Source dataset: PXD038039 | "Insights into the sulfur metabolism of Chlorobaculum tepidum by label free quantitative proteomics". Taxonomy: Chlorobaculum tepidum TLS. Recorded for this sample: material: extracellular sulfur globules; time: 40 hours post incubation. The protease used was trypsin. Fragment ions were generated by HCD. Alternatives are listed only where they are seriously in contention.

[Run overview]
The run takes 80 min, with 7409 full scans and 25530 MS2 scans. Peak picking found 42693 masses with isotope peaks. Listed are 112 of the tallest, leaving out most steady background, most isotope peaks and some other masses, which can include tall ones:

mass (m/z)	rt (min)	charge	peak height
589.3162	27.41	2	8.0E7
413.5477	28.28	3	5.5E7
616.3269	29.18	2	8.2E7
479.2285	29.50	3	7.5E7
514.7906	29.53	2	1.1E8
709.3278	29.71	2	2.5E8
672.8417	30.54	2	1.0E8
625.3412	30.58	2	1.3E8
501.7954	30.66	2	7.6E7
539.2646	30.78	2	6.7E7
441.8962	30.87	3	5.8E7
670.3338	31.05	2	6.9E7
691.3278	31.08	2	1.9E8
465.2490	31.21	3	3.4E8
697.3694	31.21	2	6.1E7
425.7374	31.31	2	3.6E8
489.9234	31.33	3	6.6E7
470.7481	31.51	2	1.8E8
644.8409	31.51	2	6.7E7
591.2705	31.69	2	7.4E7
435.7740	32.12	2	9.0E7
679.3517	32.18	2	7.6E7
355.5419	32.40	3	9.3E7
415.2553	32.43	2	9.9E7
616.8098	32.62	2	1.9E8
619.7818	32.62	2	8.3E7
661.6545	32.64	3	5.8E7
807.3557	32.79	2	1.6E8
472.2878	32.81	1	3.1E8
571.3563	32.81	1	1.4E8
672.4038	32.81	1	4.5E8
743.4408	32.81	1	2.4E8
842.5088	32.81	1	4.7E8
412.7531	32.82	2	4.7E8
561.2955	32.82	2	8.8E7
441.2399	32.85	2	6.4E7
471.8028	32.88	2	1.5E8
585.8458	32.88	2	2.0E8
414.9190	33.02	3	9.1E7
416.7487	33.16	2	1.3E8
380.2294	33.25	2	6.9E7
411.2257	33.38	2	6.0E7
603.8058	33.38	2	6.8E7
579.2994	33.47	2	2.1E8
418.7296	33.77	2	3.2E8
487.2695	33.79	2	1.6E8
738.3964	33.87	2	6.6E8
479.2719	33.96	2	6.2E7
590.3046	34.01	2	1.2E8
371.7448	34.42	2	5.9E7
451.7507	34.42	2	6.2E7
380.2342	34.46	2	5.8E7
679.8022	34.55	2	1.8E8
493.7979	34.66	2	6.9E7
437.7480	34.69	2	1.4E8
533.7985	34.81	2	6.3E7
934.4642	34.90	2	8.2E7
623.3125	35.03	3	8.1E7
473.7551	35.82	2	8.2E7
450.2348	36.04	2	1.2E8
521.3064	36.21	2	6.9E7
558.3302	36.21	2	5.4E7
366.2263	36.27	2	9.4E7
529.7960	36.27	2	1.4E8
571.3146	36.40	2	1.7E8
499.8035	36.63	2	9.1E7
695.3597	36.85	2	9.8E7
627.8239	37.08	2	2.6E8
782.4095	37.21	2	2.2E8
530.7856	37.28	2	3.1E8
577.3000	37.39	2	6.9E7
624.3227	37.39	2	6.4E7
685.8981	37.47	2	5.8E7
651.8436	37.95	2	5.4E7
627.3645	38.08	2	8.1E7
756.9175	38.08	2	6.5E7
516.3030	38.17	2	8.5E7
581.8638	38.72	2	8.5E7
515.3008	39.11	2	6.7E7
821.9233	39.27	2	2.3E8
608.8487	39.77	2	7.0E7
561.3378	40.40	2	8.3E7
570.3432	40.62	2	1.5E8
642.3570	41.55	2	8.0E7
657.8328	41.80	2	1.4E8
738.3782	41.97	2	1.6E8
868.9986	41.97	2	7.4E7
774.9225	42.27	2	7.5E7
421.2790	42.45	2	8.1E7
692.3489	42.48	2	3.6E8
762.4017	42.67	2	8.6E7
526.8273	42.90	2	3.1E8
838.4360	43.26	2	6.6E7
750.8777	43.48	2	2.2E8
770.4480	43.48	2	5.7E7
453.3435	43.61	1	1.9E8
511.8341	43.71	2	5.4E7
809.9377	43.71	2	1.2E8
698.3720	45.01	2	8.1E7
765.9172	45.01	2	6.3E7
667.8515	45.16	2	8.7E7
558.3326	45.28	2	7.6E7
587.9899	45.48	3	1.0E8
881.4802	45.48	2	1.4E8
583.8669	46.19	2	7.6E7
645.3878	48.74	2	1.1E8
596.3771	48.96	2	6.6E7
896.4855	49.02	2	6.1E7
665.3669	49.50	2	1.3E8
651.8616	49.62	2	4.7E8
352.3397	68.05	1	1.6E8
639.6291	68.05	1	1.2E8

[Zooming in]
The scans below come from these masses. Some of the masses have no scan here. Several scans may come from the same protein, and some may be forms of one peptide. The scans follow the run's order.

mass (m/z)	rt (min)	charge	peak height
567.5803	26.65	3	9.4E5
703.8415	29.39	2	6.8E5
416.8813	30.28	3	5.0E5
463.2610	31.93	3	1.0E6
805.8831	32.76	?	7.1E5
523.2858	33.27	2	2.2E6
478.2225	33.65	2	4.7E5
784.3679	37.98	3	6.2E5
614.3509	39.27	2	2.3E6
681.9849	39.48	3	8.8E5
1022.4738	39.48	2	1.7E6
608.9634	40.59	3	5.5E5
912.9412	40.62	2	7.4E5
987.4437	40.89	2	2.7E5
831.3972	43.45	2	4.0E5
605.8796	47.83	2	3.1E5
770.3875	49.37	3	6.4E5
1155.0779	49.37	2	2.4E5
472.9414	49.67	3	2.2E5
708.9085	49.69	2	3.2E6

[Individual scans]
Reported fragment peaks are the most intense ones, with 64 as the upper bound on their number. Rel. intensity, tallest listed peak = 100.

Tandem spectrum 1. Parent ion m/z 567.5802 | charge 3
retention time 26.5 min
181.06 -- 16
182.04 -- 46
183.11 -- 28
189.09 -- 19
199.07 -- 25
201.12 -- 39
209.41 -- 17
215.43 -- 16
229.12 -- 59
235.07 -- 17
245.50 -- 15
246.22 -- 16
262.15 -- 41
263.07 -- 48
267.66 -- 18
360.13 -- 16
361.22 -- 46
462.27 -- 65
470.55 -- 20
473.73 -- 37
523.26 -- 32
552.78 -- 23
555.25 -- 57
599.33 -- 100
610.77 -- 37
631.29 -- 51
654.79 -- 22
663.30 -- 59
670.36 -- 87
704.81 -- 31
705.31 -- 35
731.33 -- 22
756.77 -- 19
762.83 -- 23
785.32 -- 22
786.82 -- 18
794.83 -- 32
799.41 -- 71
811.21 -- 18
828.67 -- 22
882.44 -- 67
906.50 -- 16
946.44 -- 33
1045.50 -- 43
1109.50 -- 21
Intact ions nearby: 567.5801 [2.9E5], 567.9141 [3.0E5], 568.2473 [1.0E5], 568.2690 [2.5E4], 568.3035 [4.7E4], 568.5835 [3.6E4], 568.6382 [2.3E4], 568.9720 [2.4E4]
What each peak is: y2 = 262.15 | y3 = 361.22 | y4 = 462.27 | y5 = 599.33 | y6 = 670.36 | y7 = 799.41 | y8 = 946.44 | y8(2+) = 473.73 | y9 = 1109.50 | y9(2+) = 555.25 | y11(2+) = 663.30 | b2 = 229.12 | y8-64 = 882.44 | y9-64 = 1045.50 | y9-64(2+) = 523.26 | y10-18(2+) = 610.77 | y11-64(2+) = 631.29 | y11-17(2+) = 654.79 | y13-18(2+) = 785.32 | a2 = 201.12 | internal-M(+15.99)S = 235.07 | internal-DM(+15.99) = 263.07
Top hit: IDM(+15.99)SEYM(+15.99)EAHTVSR
Estimated probability: 0.99
Not ruled out: none

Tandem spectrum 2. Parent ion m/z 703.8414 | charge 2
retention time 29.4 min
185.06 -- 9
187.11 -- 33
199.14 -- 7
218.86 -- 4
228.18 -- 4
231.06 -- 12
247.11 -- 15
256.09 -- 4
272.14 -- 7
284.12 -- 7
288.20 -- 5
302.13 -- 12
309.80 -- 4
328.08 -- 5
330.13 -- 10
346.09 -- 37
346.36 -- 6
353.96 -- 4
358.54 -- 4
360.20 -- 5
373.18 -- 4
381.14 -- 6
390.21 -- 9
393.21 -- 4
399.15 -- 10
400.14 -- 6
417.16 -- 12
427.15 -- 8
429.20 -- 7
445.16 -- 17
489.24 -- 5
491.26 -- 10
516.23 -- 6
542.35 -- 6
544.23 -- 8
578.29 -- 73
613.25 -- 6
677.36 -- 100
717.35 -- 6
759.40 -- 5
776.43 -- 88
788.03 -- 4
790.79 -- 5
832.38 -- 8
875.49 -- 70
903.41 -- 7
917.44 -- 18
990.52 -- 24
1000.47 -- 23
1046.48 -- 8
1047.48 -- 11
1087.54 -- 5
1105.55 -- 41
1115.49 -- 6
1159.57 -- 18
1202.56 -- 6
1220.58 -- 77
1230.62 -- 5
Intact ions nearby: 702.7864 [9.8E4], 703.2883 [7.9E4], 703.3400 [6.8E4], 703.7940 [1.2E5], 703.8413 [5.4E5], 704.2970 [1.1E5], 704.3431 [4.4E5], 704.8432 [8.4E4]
What each peak is: y3 = 390.21 | y4 = 491.26 | y5 = 578.29 | y6 = 677.36 | y7 = 776.43 | y8 = 875.49 | y9 = 990.52 | y10 = 1105.55 | y11 = 1220.58 | b2 = 187.11 | b3 = 302.13 | b4 = 417.16 | y2-17 = 272.14 | y3-17 = 373.18 | y7-17 = 759.40 | y10-18 = 1087.54 | y11-18 = 1202.56 | b3-18 = 284.12 | b4-18 = 399.15 | b4-17 = 400.14 | b6-18 = 613.25 | internal-VV = 199.14 | internal-DN(+0.98) = 231.06 | internal-VDN(+0.98) = 330.13 | internal-DN(+0.98)D = 346.09 | internal-N(+0.98)DVV = 429.20 | internal-VDN(+0.98)D = 445.16
Top hit: SVDN(+0.98)DVVVSTTNR
Estimated probability: 0.99
Not ruled out: none

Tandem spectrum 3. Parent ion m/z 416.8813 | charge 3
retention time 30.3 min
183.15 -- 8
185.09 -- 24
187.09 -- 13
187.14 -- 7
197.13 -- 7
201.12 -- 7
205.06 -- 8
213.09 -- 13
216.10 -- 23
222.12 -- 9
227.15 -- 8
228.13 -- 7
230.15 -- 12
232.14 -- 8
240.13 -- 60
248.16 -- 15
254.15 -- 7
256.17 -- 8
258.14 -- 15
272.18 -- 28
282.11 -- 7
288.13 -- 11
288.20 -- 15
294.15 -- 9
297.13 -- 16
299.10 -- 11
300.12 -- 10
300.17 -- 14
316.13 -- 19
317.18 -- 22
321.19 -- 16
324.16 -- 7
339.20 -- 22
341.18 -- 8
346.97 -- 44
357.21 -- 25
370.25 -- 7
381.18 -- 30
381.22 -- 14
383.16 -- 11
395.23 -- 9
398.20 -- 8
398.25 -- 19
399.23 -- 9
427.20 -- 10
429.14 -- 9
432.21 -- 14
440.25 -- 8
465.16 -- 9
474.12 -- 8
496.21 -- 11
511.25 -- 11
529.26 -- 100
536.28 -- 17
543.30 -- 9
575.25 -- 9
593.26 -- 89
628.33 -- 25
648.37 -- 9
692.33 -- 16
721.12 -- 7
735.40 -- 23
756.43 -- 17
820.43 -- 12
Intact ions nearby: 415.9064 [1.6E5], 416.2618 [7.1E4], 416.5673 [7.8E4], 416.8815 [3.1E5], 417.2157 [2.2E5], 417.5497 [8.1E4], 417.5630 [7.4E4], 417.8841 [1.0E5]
What each peak is: y2 = 294.15 | y3 = 381.18 | y4 = 496.21 | y5 = 593.26 | y5(2+) = 297.13 | y6 = 692.33 | y7 = 820.43 | b2 = 300.17 | y2-64 = 230.15 | y3-64 = 317.18 | y4-64 = 432.21 | y5-64 = 529.26 | y5-18 = 575.25 | y6-64 = 628.33 | y7-64 = 756.43 | a2 = 272.18 | internal-PDS-18 = 282.11 | internal-PDS = 300.12 | internal-EKV-18 = 339.20 | internal-EKV = 357.21 | internal-KVPD = 440.25 | internal-WEKV = 543.30
Top hit: LWEKVPDSM(+15.99)K
Estimated probability: 0.99
Not ruled out: none

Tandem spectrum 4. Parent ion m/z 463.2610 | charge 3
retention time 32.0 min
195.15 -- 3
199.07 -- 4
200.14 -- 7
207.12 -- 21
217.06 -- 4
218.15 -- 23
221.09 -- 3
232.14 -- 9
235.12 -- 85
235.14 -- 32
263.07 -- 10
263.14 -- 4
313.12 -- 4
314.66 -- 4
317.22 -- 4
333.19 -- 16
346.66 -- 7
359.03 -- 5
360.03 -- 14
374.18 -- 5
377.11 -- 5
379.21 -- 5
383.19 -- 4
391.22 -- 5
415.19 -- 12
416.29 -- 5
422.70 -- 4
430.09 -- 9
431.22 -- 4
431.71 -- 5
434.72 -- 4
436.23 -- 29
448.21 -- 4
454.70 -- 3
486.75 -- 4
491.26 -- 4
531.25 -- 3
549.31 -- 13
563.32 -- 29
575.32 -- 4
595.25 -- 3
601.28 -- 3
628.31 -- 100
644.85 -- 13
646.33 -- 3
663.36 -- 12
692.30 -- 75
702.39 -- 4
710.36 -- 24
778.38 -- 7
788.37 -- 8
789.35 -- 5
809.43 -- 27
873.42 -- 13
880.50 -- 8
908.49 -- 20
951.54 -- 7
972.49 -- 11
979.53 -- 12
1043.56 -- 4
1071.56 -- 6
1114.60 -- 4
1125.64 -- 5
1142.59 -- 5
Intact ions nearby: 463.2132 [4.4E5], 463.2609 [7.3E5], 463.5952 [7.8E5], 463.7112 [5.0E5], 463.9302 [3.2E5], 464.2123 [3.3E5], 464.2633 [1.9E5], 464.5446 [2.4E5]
What each peak is: y2 = 218.15 | y3 = 317.22 | y4 = 416.29 | y12 = 1125.64 | y12(2+) = 563.32 | y13(2+) = 644.85 | b2 = 263.14 | b10 = 972.49 | b10(2+) = 486.75 | b11 = 1071.56 | y2-18 = 200.14 | a2 = 235.14 | a11 = 1043.56
Top hit: VYGGGGIRPDVVAK
Estimated probability: 0.90
Not ruled out: none
Another precursor seems to contribute: M(+15.99)DNLGFGR/2 at m/z 463.21, with y2 = 232.14 | b2 = 263.07 | b3 = 377.11 | y3 = 379.21 | y4 = 436.23 | y5 = 549.31 | y6 = 663.36 | y7 = 778.38

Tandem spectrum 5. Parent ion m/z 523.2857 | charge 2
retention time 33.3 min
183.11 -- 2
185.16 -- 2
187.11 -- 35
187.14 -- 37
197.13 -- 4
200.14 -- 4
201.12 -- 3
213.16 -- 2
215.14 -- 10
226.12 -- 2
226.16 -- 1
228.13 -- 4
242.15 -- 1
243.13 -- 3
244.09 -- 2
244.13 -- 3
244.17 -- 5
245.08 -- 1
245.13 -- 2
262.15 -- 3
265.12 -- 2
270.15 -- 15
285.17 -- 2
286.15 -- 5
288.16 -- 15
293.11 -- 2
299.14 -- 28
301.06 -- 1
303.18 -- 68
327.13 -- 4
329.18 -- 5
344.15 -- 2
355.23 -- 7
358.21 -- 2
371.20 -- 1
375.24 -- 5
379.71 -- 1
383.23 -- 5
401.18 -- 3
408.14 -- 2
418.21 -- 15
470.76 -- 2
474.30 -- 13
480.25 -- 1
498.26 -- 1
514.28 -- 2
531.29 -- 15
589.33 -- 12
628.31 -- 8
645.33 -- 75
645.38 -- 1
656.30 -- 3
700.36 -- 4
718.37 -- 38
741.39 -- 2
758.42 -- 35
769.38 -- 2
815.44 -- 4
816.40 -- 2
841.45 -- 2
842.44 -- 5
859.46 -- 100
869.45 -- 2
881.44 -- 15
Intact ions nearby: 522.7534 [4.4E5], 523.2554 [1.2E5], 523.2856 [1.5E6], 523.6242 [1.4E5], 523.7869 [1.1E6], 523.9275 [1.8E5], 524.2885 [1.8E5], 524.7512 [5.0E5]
What each peak is: y2 = 303.18 | y3 = 418.21 | y4 = 531.29 | y5 = 645.33 | y6 = 758.42 | y6(2+) = 379.71 | y7 = 859.46 | b2 = 187.11 | b3 = 288.16 | y2-18 = 285.17 | y2-17 = 286.15 | y3-17 = 401.18 | y5-17 = 628.31 | y6-17 = 741.39 | y6-17(2+) = 371.20 | y7-18 = 841.45 | y7-17 = 842.44 | y8-18(2+) = 470.76 | b3-18 = 270.15 | b4-18 = 383.23 | b5-17 = 498.26 | precursor-18(2+) = 514.28 | internal-VT-18 = 183.11 | internal-TL-28 = 187.14 | internal-TL-18 = 197.13 | internal-LN-28 = 200.14 | internal-VT = 201.12 | internal-TL = 215.14 | internal-LN = 228.13 | internal-DQ = 244.09 | internal-TLN = 329.18
Top hit: SVTLNIDQR
Estimated probability: 0.99
Not ruled out: none

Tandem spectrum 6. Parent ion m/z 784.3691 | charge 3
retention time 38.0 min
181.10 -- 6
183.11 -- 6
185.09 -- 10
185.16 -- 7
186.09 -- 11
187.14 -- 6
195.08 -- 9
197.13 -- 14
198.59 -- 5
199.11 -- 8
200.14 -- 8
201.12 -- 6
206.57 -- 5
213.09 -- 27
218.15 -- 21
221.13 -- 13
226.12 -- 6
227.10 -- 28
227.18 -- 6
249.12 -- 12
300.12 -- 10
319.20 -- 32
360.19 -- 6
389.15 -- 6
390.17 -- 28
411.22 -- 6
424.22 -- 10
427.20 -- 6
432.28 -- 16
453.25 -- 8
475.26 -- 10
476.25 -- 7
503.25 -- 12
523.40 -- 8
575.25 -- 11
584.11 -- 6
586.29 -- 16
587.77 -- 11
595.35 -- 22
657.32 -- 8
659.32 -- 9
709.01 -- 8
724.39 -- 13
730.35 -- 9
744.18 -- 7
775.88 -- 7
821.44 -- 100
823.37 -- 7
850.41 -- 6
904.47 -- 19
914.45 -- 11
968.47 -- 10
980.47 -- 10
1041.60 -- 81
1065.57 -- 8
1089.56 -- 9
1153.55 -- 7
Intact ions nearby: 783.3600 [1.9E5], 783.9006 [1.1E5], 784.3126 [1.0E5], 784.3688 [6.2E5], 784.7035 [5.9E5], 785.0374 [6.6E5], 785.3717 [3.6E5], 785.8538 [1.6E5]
What each peak is: y2 = 218.15 | y3 = 319.20 | y4 = 432.28 | y5 = 595.35 | y6 = 724.39 | y7 = 821.44 | y7(2+) = 411.22 | y8 = 968.47 | y10 = 1153.55 | b2 = 197.13 | y2-18 = 200.14 | y2-17 = 201.12 | y8-64 = 904.47 | y10-64 = 1089.56 | internal-PDS = 300.12 | internal-PEY = 390.17 | internal-PEYL = 503.25 | internal-PDSM(+15.99)K = 575.25
Top hit: VPDSM(+15.99)KFTFEGQM(+15.99)PEYLTAK
Estimated probability: 0.90
Not ruled out: none

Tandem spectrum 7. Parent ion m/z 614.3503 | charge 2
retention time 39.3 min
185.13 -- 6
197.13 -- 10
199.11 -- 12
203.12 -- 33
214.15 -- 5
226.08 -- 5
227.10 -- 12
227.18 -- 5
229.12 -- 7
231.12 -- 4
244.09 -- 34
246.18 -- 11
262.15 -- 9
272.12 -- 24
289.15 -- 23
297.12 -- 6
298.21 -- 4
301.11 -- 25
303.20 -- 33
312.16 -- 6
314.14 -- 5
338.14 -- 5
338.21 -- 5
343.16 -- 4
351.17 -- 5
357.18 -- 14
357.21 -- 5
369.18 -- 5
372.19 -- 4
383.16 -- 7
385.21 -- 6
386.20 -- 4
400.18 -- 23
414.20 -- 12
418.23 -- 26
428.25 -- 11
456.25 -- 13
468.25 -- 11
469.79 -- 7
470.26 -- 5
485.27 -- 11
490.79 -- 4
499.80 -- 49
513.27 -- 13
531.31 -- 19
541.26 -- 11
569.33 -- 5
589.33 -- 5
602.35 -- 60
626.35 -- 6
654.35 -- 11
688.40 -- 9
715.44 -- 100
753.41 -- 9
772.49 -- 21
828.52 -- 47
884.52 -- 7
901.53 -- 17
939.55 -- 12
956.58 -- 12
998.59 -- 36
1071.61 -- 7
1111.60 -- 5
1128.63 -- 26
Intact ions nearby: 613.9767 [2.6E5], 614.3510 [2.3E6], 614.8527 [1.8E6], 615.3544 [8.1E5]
What each peak is: y2 = 246.18 | y3 = 303.20 | y4 = 418.23 | y5 = 531.31 | y6 = 602.35 | y7 = 715.44 | y8 = 828.52 | y9 = 956.58 | y10 = 1071.61 | y11 = 1128.63 | b3 = 272.12 | b4 = 400.18 | b5 = 513.27 | b6 = 626.35 | y9-17 = 939.55 | y9-18(2+) = 469.79 | y11-17 = 1111.60 | b4-17 = 383.16 | a4 = 372.19 | a5 = 485.27 | internal-IA = 185.13 | internal-II = 227.18 | internal-ID = 229.12 | internal-DQ = 244.09 | internal-IIA = 298.21 | internal-GDQ = 301.11 | internal-DQI = 357.18 | internal-IDGV = 385.21 | internal-GDQI = 414.20 | internal-DQII = 470.26
Top hit: VGDQIIAIDGVK
Estimated probability: 0.99
Not ruled out: none

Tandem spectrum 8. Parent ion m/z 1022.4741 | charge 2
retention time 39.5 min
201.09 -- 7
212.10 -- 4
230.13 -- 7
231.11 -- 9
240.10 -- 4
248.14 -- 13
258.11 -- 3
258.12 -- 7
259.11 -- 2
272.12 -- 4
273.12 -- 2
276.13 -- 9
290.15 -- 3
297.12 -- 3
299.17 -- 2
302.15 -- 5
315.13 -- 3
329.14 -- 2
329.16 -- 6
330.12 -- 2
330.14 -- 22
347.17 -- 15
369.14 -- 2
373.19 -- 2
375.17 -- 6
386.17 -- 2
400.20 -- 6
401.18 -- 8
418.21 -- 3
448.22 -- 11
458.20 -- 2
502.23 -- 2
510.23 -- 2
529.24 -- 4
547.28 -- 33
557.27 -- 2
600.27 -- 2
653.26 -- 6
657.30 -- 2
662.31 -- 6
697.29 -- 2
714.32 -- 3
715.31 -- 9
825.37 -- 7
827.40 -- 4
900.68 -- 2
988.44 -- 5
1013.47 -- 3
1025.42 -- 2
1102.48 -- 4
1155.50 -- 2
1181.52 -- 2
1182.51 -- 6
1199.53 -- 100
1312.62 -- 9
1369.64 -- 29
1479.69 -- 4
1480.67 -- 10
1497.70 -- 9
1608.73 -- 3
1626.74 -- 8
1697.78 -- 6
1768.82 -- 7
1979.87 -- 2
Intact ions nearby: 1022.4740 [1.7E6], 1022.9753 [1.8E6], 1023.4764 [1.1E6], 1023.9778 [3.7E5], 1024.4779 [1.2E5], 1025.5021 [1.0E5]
What each peak is: y2 = 290.15 | y4 = 448.22 | y5 = 547.28 | y6 = 662.31 | y7 = 825.37 | y8 = 988.44 | y9 = 1102.48 | y10 = 1199.53 | y10(2+) = 600.27 | y11 = 1312.62 | y12 = 1369.64 | y13 = 1497.70 | y14 = 1626.74 | y15 = 1697.78 | y16 = 1768.82 | b2 = 276.13 | b3 = 347.17 | b4 = 418.21 | y2-17 = 273.12 | y3-18 = 373.19 | y10-18 = 1181.52 | y10-17 = 1182.51 | y13-18 = 1479.69 | y13-17 = 1480.67 | y14-18 = 1608.73 | b2-18 = 258.12 | b2-17 = 259.11 | b3-18 = 329.16 | b3-17 = 330.14 | b4-18 = 400.20 | b4-17 = 401.18 | b5-18 = 529.24 | b6-18 = 657.30 | b7-18 = 714.32 | b7-17 = 715.31 | b8-18 = 827.40 | a2 = 248.14 | precursor-18(2+) = 1013.47 | internal-AE = 201.09 | internal-PN = 212.10 | internal-EQ-18 = 240.10 | internal-EQ = 258.11 | internal-AAE = 272.12 | internal-EQG-18 = 297.12 | internal-QGL = 299.17 | internal-EQG = 315.13 | internal-AEQ = 329.14 | internal-PNY = 375.17 | internal-AEQG = 386.17 | internal-PNYYD = 653.26
Top hit: QFAAEQGLPNYYDVGTDR
Estimated probability: 0.99
Not ruled out: none

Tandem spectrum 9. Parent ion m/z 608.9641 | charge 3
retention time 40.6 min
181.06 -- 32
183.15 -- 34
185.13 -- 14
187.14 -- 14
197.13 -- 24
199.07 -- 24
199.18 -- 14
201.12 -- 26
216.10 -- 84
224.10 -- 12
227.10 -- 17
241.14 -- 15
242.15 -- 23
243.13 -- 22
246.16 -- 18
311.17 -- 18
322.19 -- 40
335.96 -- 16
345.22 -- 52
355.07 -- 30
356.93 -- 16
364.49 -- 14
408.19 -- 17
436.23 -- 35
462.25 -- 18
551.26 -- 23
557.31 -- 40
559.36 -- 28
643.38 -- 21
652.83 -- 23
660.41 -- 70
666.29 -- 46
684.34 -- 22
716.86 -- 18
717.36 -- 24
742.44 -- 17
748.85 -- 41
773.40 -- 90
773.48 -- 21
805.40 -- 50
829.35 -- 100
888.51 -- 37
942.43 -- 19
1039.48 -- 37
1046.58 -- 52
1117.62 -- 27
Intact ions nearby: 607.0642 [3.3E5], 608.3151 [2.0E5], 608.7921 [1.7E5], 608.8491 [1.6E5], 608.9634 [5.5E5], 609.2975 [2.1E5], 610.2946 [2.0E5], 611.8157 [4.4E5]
What each peak is: y3 = 436.23 | y4 = 551.26 | y5 = 666.29 | y6 = 829.35 | y7 = 942.43 | y8 = 1039.48 | b2 = 242.15
Top hit: LQQLSSEPLYDDFNR
Estimated probability: 0.99
Not ruled out: none

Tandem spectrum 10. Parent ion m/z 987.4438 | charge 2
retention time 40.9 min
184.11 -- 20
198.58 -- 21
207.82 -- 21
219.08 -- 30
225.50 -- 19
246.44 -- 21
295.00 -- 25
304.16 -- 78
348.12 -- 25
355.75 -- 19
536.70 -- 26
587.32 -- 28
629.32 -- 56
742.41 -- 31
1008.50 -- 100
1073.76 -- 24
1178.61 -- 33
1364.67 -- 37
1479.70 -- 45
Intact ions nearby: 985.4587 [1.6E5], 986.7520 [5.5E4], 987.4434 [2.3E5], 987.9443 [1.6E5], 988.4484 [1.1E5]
What each peak is: no ion series assigned
Top hit: none found

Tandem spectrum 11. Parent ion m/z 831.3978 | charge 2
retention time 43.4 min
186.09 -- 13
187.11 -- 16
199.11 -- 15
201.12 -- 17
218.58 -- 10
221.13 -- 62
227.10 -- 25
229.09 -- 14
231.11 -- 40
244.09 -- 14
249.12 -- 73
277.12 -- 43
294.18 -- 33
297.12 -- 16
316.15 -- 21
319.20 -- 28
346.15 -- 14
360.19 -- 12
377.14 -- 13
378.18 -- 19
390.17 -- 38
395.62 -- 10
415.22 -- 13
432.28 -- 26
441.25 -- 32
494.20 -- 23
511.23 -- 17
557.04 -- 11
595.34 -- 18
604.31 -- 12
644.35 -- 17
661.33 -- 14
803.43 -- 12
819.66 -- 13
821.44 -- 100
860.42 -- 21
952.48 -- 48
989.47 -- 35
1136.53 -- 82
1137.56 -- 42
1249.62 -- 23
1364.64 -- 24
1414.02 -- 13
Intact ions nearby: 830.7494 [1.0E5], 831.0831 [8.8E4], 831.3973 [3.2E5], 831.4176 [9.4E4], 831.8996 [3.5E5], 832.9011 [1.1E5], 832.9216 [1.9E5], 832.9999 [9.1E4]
Compared with scan 6, the neutral mass is about 689.30 Da lighter. Shared peaks include scan 6's y3, y4, y5 and y7.
What each peak is: y3 = 319.20 | y4 = 432.28 | y5 = 595.34 | y7 = 821.44 | y8 = 952.48 | y10 = 1137.56 | b2 = 249.12 | y2-17 = 201.12 | y7-18 = 803.43 | b2-18 = 231.11 | b3-18 = 378.18 | a2 = 221.13 | internal-GQ = 186.09 | internal-PE-28 = 199.11 | internal-PE = 227.10 | internal-FE = 277.12 | internal-PEY = 390.17
Top hit: FTFEGQMPEYLTAK
Estimated probability: 0.99
Not ruled out: none

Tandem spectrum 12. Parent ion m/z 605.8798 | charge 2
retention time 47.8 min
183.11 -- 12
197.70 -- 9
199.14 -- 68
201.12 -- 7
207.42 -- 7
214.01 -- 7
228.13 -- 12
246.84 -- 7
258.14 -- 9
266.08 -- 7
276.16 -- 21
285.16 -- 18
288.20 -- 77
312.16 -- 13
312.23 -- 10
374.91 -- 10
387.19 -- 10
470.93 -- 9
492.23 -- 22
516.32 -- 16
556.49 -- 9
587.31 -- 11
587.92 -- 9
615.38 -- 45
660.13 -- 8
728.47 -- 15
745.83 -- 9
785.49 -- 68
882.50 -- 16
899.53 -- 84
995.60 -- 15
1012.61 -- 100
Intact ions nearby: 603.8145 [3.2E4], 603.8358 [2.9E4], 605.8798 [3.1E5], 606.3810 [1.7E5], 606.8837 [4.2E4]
What each peak is: y2 = 288.20 | y4 = 516.32 | y5 = 615.38 | y6 = 728.47 | y7 = 785.49 | y8 = 899.53 | y9 = 1012.61 | b2 = 199.14 | b3 = 312.23 | y8-17 = 882.50 | internal-LN = 228.13 | internal-LNG = 285.16
Top hit: VVLNGIVLDLR
Estimated probability: 0.99
Not ruled out: none

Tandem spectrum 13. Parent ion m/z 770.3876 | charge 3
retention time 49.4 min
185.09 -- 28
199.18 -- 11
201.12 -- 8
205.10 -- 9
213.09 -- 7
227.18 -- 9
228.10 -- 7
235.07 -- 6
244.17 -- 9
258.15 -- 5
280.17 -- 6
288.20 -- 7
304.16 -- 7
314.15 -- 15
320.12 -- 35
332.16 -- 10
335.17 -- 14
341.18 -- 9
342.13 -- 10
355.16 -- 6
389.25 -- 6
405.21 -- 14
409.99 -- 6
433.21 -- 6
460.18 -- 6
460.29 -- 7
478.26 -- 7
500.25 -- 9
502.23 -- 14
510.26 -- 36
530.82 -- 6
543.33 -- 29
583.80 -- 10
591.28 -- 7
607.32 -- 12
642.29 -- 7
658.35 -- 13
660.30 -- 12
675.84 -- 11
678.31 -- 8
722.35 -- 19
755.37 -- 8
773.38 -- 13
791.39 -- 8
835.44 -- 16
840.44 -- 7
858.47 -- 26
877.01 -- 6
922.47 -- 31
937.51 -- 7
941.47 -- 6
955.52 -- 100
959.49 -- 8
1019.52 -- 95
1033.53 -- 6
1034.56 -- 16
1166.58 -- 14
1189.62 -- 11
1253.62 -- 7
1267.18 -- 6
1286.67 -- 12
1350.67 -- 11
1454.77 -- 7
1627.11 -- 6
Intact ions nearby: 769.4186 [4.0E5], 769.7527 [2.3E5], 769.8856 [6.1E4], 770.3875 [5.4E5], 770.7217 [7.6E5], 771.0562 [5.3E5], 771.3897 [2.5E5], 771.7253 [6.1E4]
What each peak is: y2 = 288.20 | y3 = 389.25 | y4 = 460.29 | y5 = 607.32 | y5(2+) = 304.16 | y6 = 722.35 | y7 = 835.44 | y8 = 922.47 | y9 = 1019.52 | y9(2+) = 510.26 | y10 = 1166.58 | y10(2+) = 583.80 | y11 = 1253.62 | y12 = 1350.67 | y12(2+) = 675.84 | b2 = 205.10 | b3 = 320.12 | b4 = 433.21 | b6 = 591.28 | b7 = 678.31 | b8 = 791.39 | b10 = 959.49 | y5-64 = 543.33 | y6-64 = 658.35 | y8-64 = 858.47 | y9-64 = 955.52 | y9-64(2+) = 478.26 | y11-64 = 1189.62 | y12-64 = 1286.67 | y14-64 = 1454.77 | b5-18 = 502.23 | b7-18 = 660.30 | b8-18 = 773.38 | b10-18 = 941.47 | a4 = 405.21 | internal-PS = 185.09 | internal-IS = 201.12 | internal-PSF-18 = 314.15 | internal-PSF = 332.16 | internal-PAPSF = 500.25
Top hit: FGDISASIPAPSFPSLDM(+15.99)ATIR
Estimated probability: 0.99
Not ruled out: none

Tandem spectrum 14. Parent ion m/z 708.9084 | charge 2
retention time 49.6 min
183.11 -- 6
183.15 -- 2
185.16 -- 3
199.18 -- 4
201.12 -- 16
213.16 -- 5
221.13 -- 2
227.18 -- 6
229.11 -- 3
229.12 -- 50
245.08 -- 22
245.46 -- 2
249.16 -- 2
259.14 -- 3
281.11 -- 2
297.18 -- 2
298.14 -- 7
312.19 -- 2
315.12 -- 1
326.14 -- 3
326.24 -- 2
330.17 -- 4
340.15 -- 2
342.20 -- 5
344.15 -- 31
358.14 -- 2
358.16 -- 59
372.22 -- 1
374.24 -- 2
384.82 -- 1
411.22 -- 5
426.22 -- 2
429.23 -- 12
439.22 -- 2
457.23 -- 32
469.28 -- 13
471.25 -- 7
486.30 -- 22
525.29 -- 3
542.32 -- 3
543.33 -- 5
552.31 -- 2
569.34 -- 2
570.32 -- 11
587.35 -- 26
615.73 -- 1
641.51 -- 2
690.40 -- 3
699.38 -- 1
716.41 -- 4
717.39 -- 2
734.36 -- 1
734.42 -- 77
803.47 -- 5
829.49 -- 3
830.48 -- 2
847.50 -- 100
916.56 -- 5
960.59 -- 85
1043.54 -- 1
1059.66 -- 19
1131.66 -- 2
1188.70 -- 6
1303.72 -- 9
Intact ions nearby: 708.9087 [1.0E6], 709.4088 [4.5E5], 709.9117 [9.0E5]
What each peak is: y4 = 486.30 | y5 = 587.35 | y6 = 734.42 | y7 = 847.50 | y8 = 960.59 | y9 = 1059.66 | y10 = 1188.70 | y11 = 1303.72 | b2 = 229.12 | b3 = 358.16 | b4 = 457.23 | b5 = 570.32 | y2-17 = 259.14 | y3-17 = 372.22 | y4-17 = 469.28 | y5-18 = 569.34 | y6-18 = 716.41 | y6-17 = 717.39 | y7-18 = 829.49 | b3-18 = 340.15 | b4-18 = 439.22 | b5-18 = 552.31 | a2 = 201.12 | a3 = 330.17 | a4 = 429.23 | a5 = 542.32 | internal-VI-28 = 185.16 | internal-IL-28 = 199.18 | internal-VI = 213.16 | internal-IL = 227.18 | internal-DE = 245.08 | internal-TPL = 312.19 | internal-DEV-18 = 326.14 | internal-VIL = 326.24 | internal-EVI = 342.20 | internal-DEV = 344.15 | internal-ILF = 374.24
Top hit: IDEVILFTPLTR
Estimated probability: 0.99
Not ruled out: none

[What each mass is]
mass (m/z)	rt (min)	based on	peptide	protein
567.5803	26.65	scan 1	IDM(+15.99)SEYM(+15.99)EAHTVSR	clpB1
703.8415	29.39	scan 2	SVDN(+0.98)DVVVSTTNR	3-isopropylmalate dehydratase, large subunit, putative (Q8KER8)
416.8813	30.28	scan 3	LWEKVPDSM(+15.99)K	3-isopropylmalate dehydratase, large subunit, putative (Q8KER8)
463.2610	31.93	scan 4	VYGGGGIRPDVVAK	ctpA-2
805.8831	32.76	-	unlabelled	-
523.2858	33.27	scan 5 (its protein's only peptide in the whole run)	SVTLNIDQR	Cell division protein FtsX (Q8KFL1) (rests on one peptide)
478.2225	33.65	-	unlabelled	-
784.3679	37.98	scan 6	VPDSM(+15.99)KFTFEGQM(+15.99)PEYLTAK	3-isopropylmalate dehydratase, large subunit, putative (Q8KER8)
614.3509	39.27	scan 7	VGDQIIAIDGVK	ctpA-2
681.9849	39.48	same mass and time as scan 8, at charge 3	QFAAEQGLPNYYDVGTDR	3-isopropylmalate dehydratase, large subunit, putative (Q8KER8)
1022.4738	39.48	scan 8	QFAAEQGLPNYYDVGTDR	3-isopropylmalate dehydratase, large subunit, putative (Q8KER8)
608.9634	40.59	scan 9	LQQLSSEPLYDDFNR	ctpA-2
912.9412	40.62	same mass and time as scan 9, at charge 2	LQQLSSEPLYDDFNR	ctpA-2
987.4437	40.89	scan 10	unlabelled	-
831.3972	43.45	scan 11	FTFEGQMPEYLTAK	3-isopropylmalate dehydratase, large subunit, putative (Q8KER8)
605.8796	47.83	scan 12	VVLNGIVLDLR	ctpA-2
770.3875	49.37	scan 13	FGDISASIPAPSFPSLDM(+15.99)ATIR	Sulfate transporter family protein (Q8KEH5)
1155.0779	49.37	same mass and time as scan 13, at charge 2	FGDISASIPAPSFPSLDM(+15.99)ATIR	Sulfate transporter family protein (Q8KEH5)
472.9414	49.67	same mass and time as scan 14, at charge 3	IDEVILFTPLTR	clpB1
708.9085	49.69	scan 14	IDEVILFTPLTR	clpB1

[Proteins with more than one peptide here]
- Scans 1 and 14: 2 peptides of Probable chaperone protein ClpB 1 (clpB1, Q8KG79). These scans cover residues 205-218 and 337-348 of its 438 residues.
- Scans 2, 3, 6, 8 and 11: 5 peptides of 3-isopropylmalate dehydratase, large subunit, putative (CT0614, Q8KER8). These scans cover residues 86-103, 158-181 and 382-394 of its 431 residues.
- Scans 4, 7, 9 and 12: 4 peptides of Carboxyl-terminal protease (ctpA-2, Q8KAA8). These scans cover residues 147-158, 247-257, 407-420 and 453-467 of its 574 residues.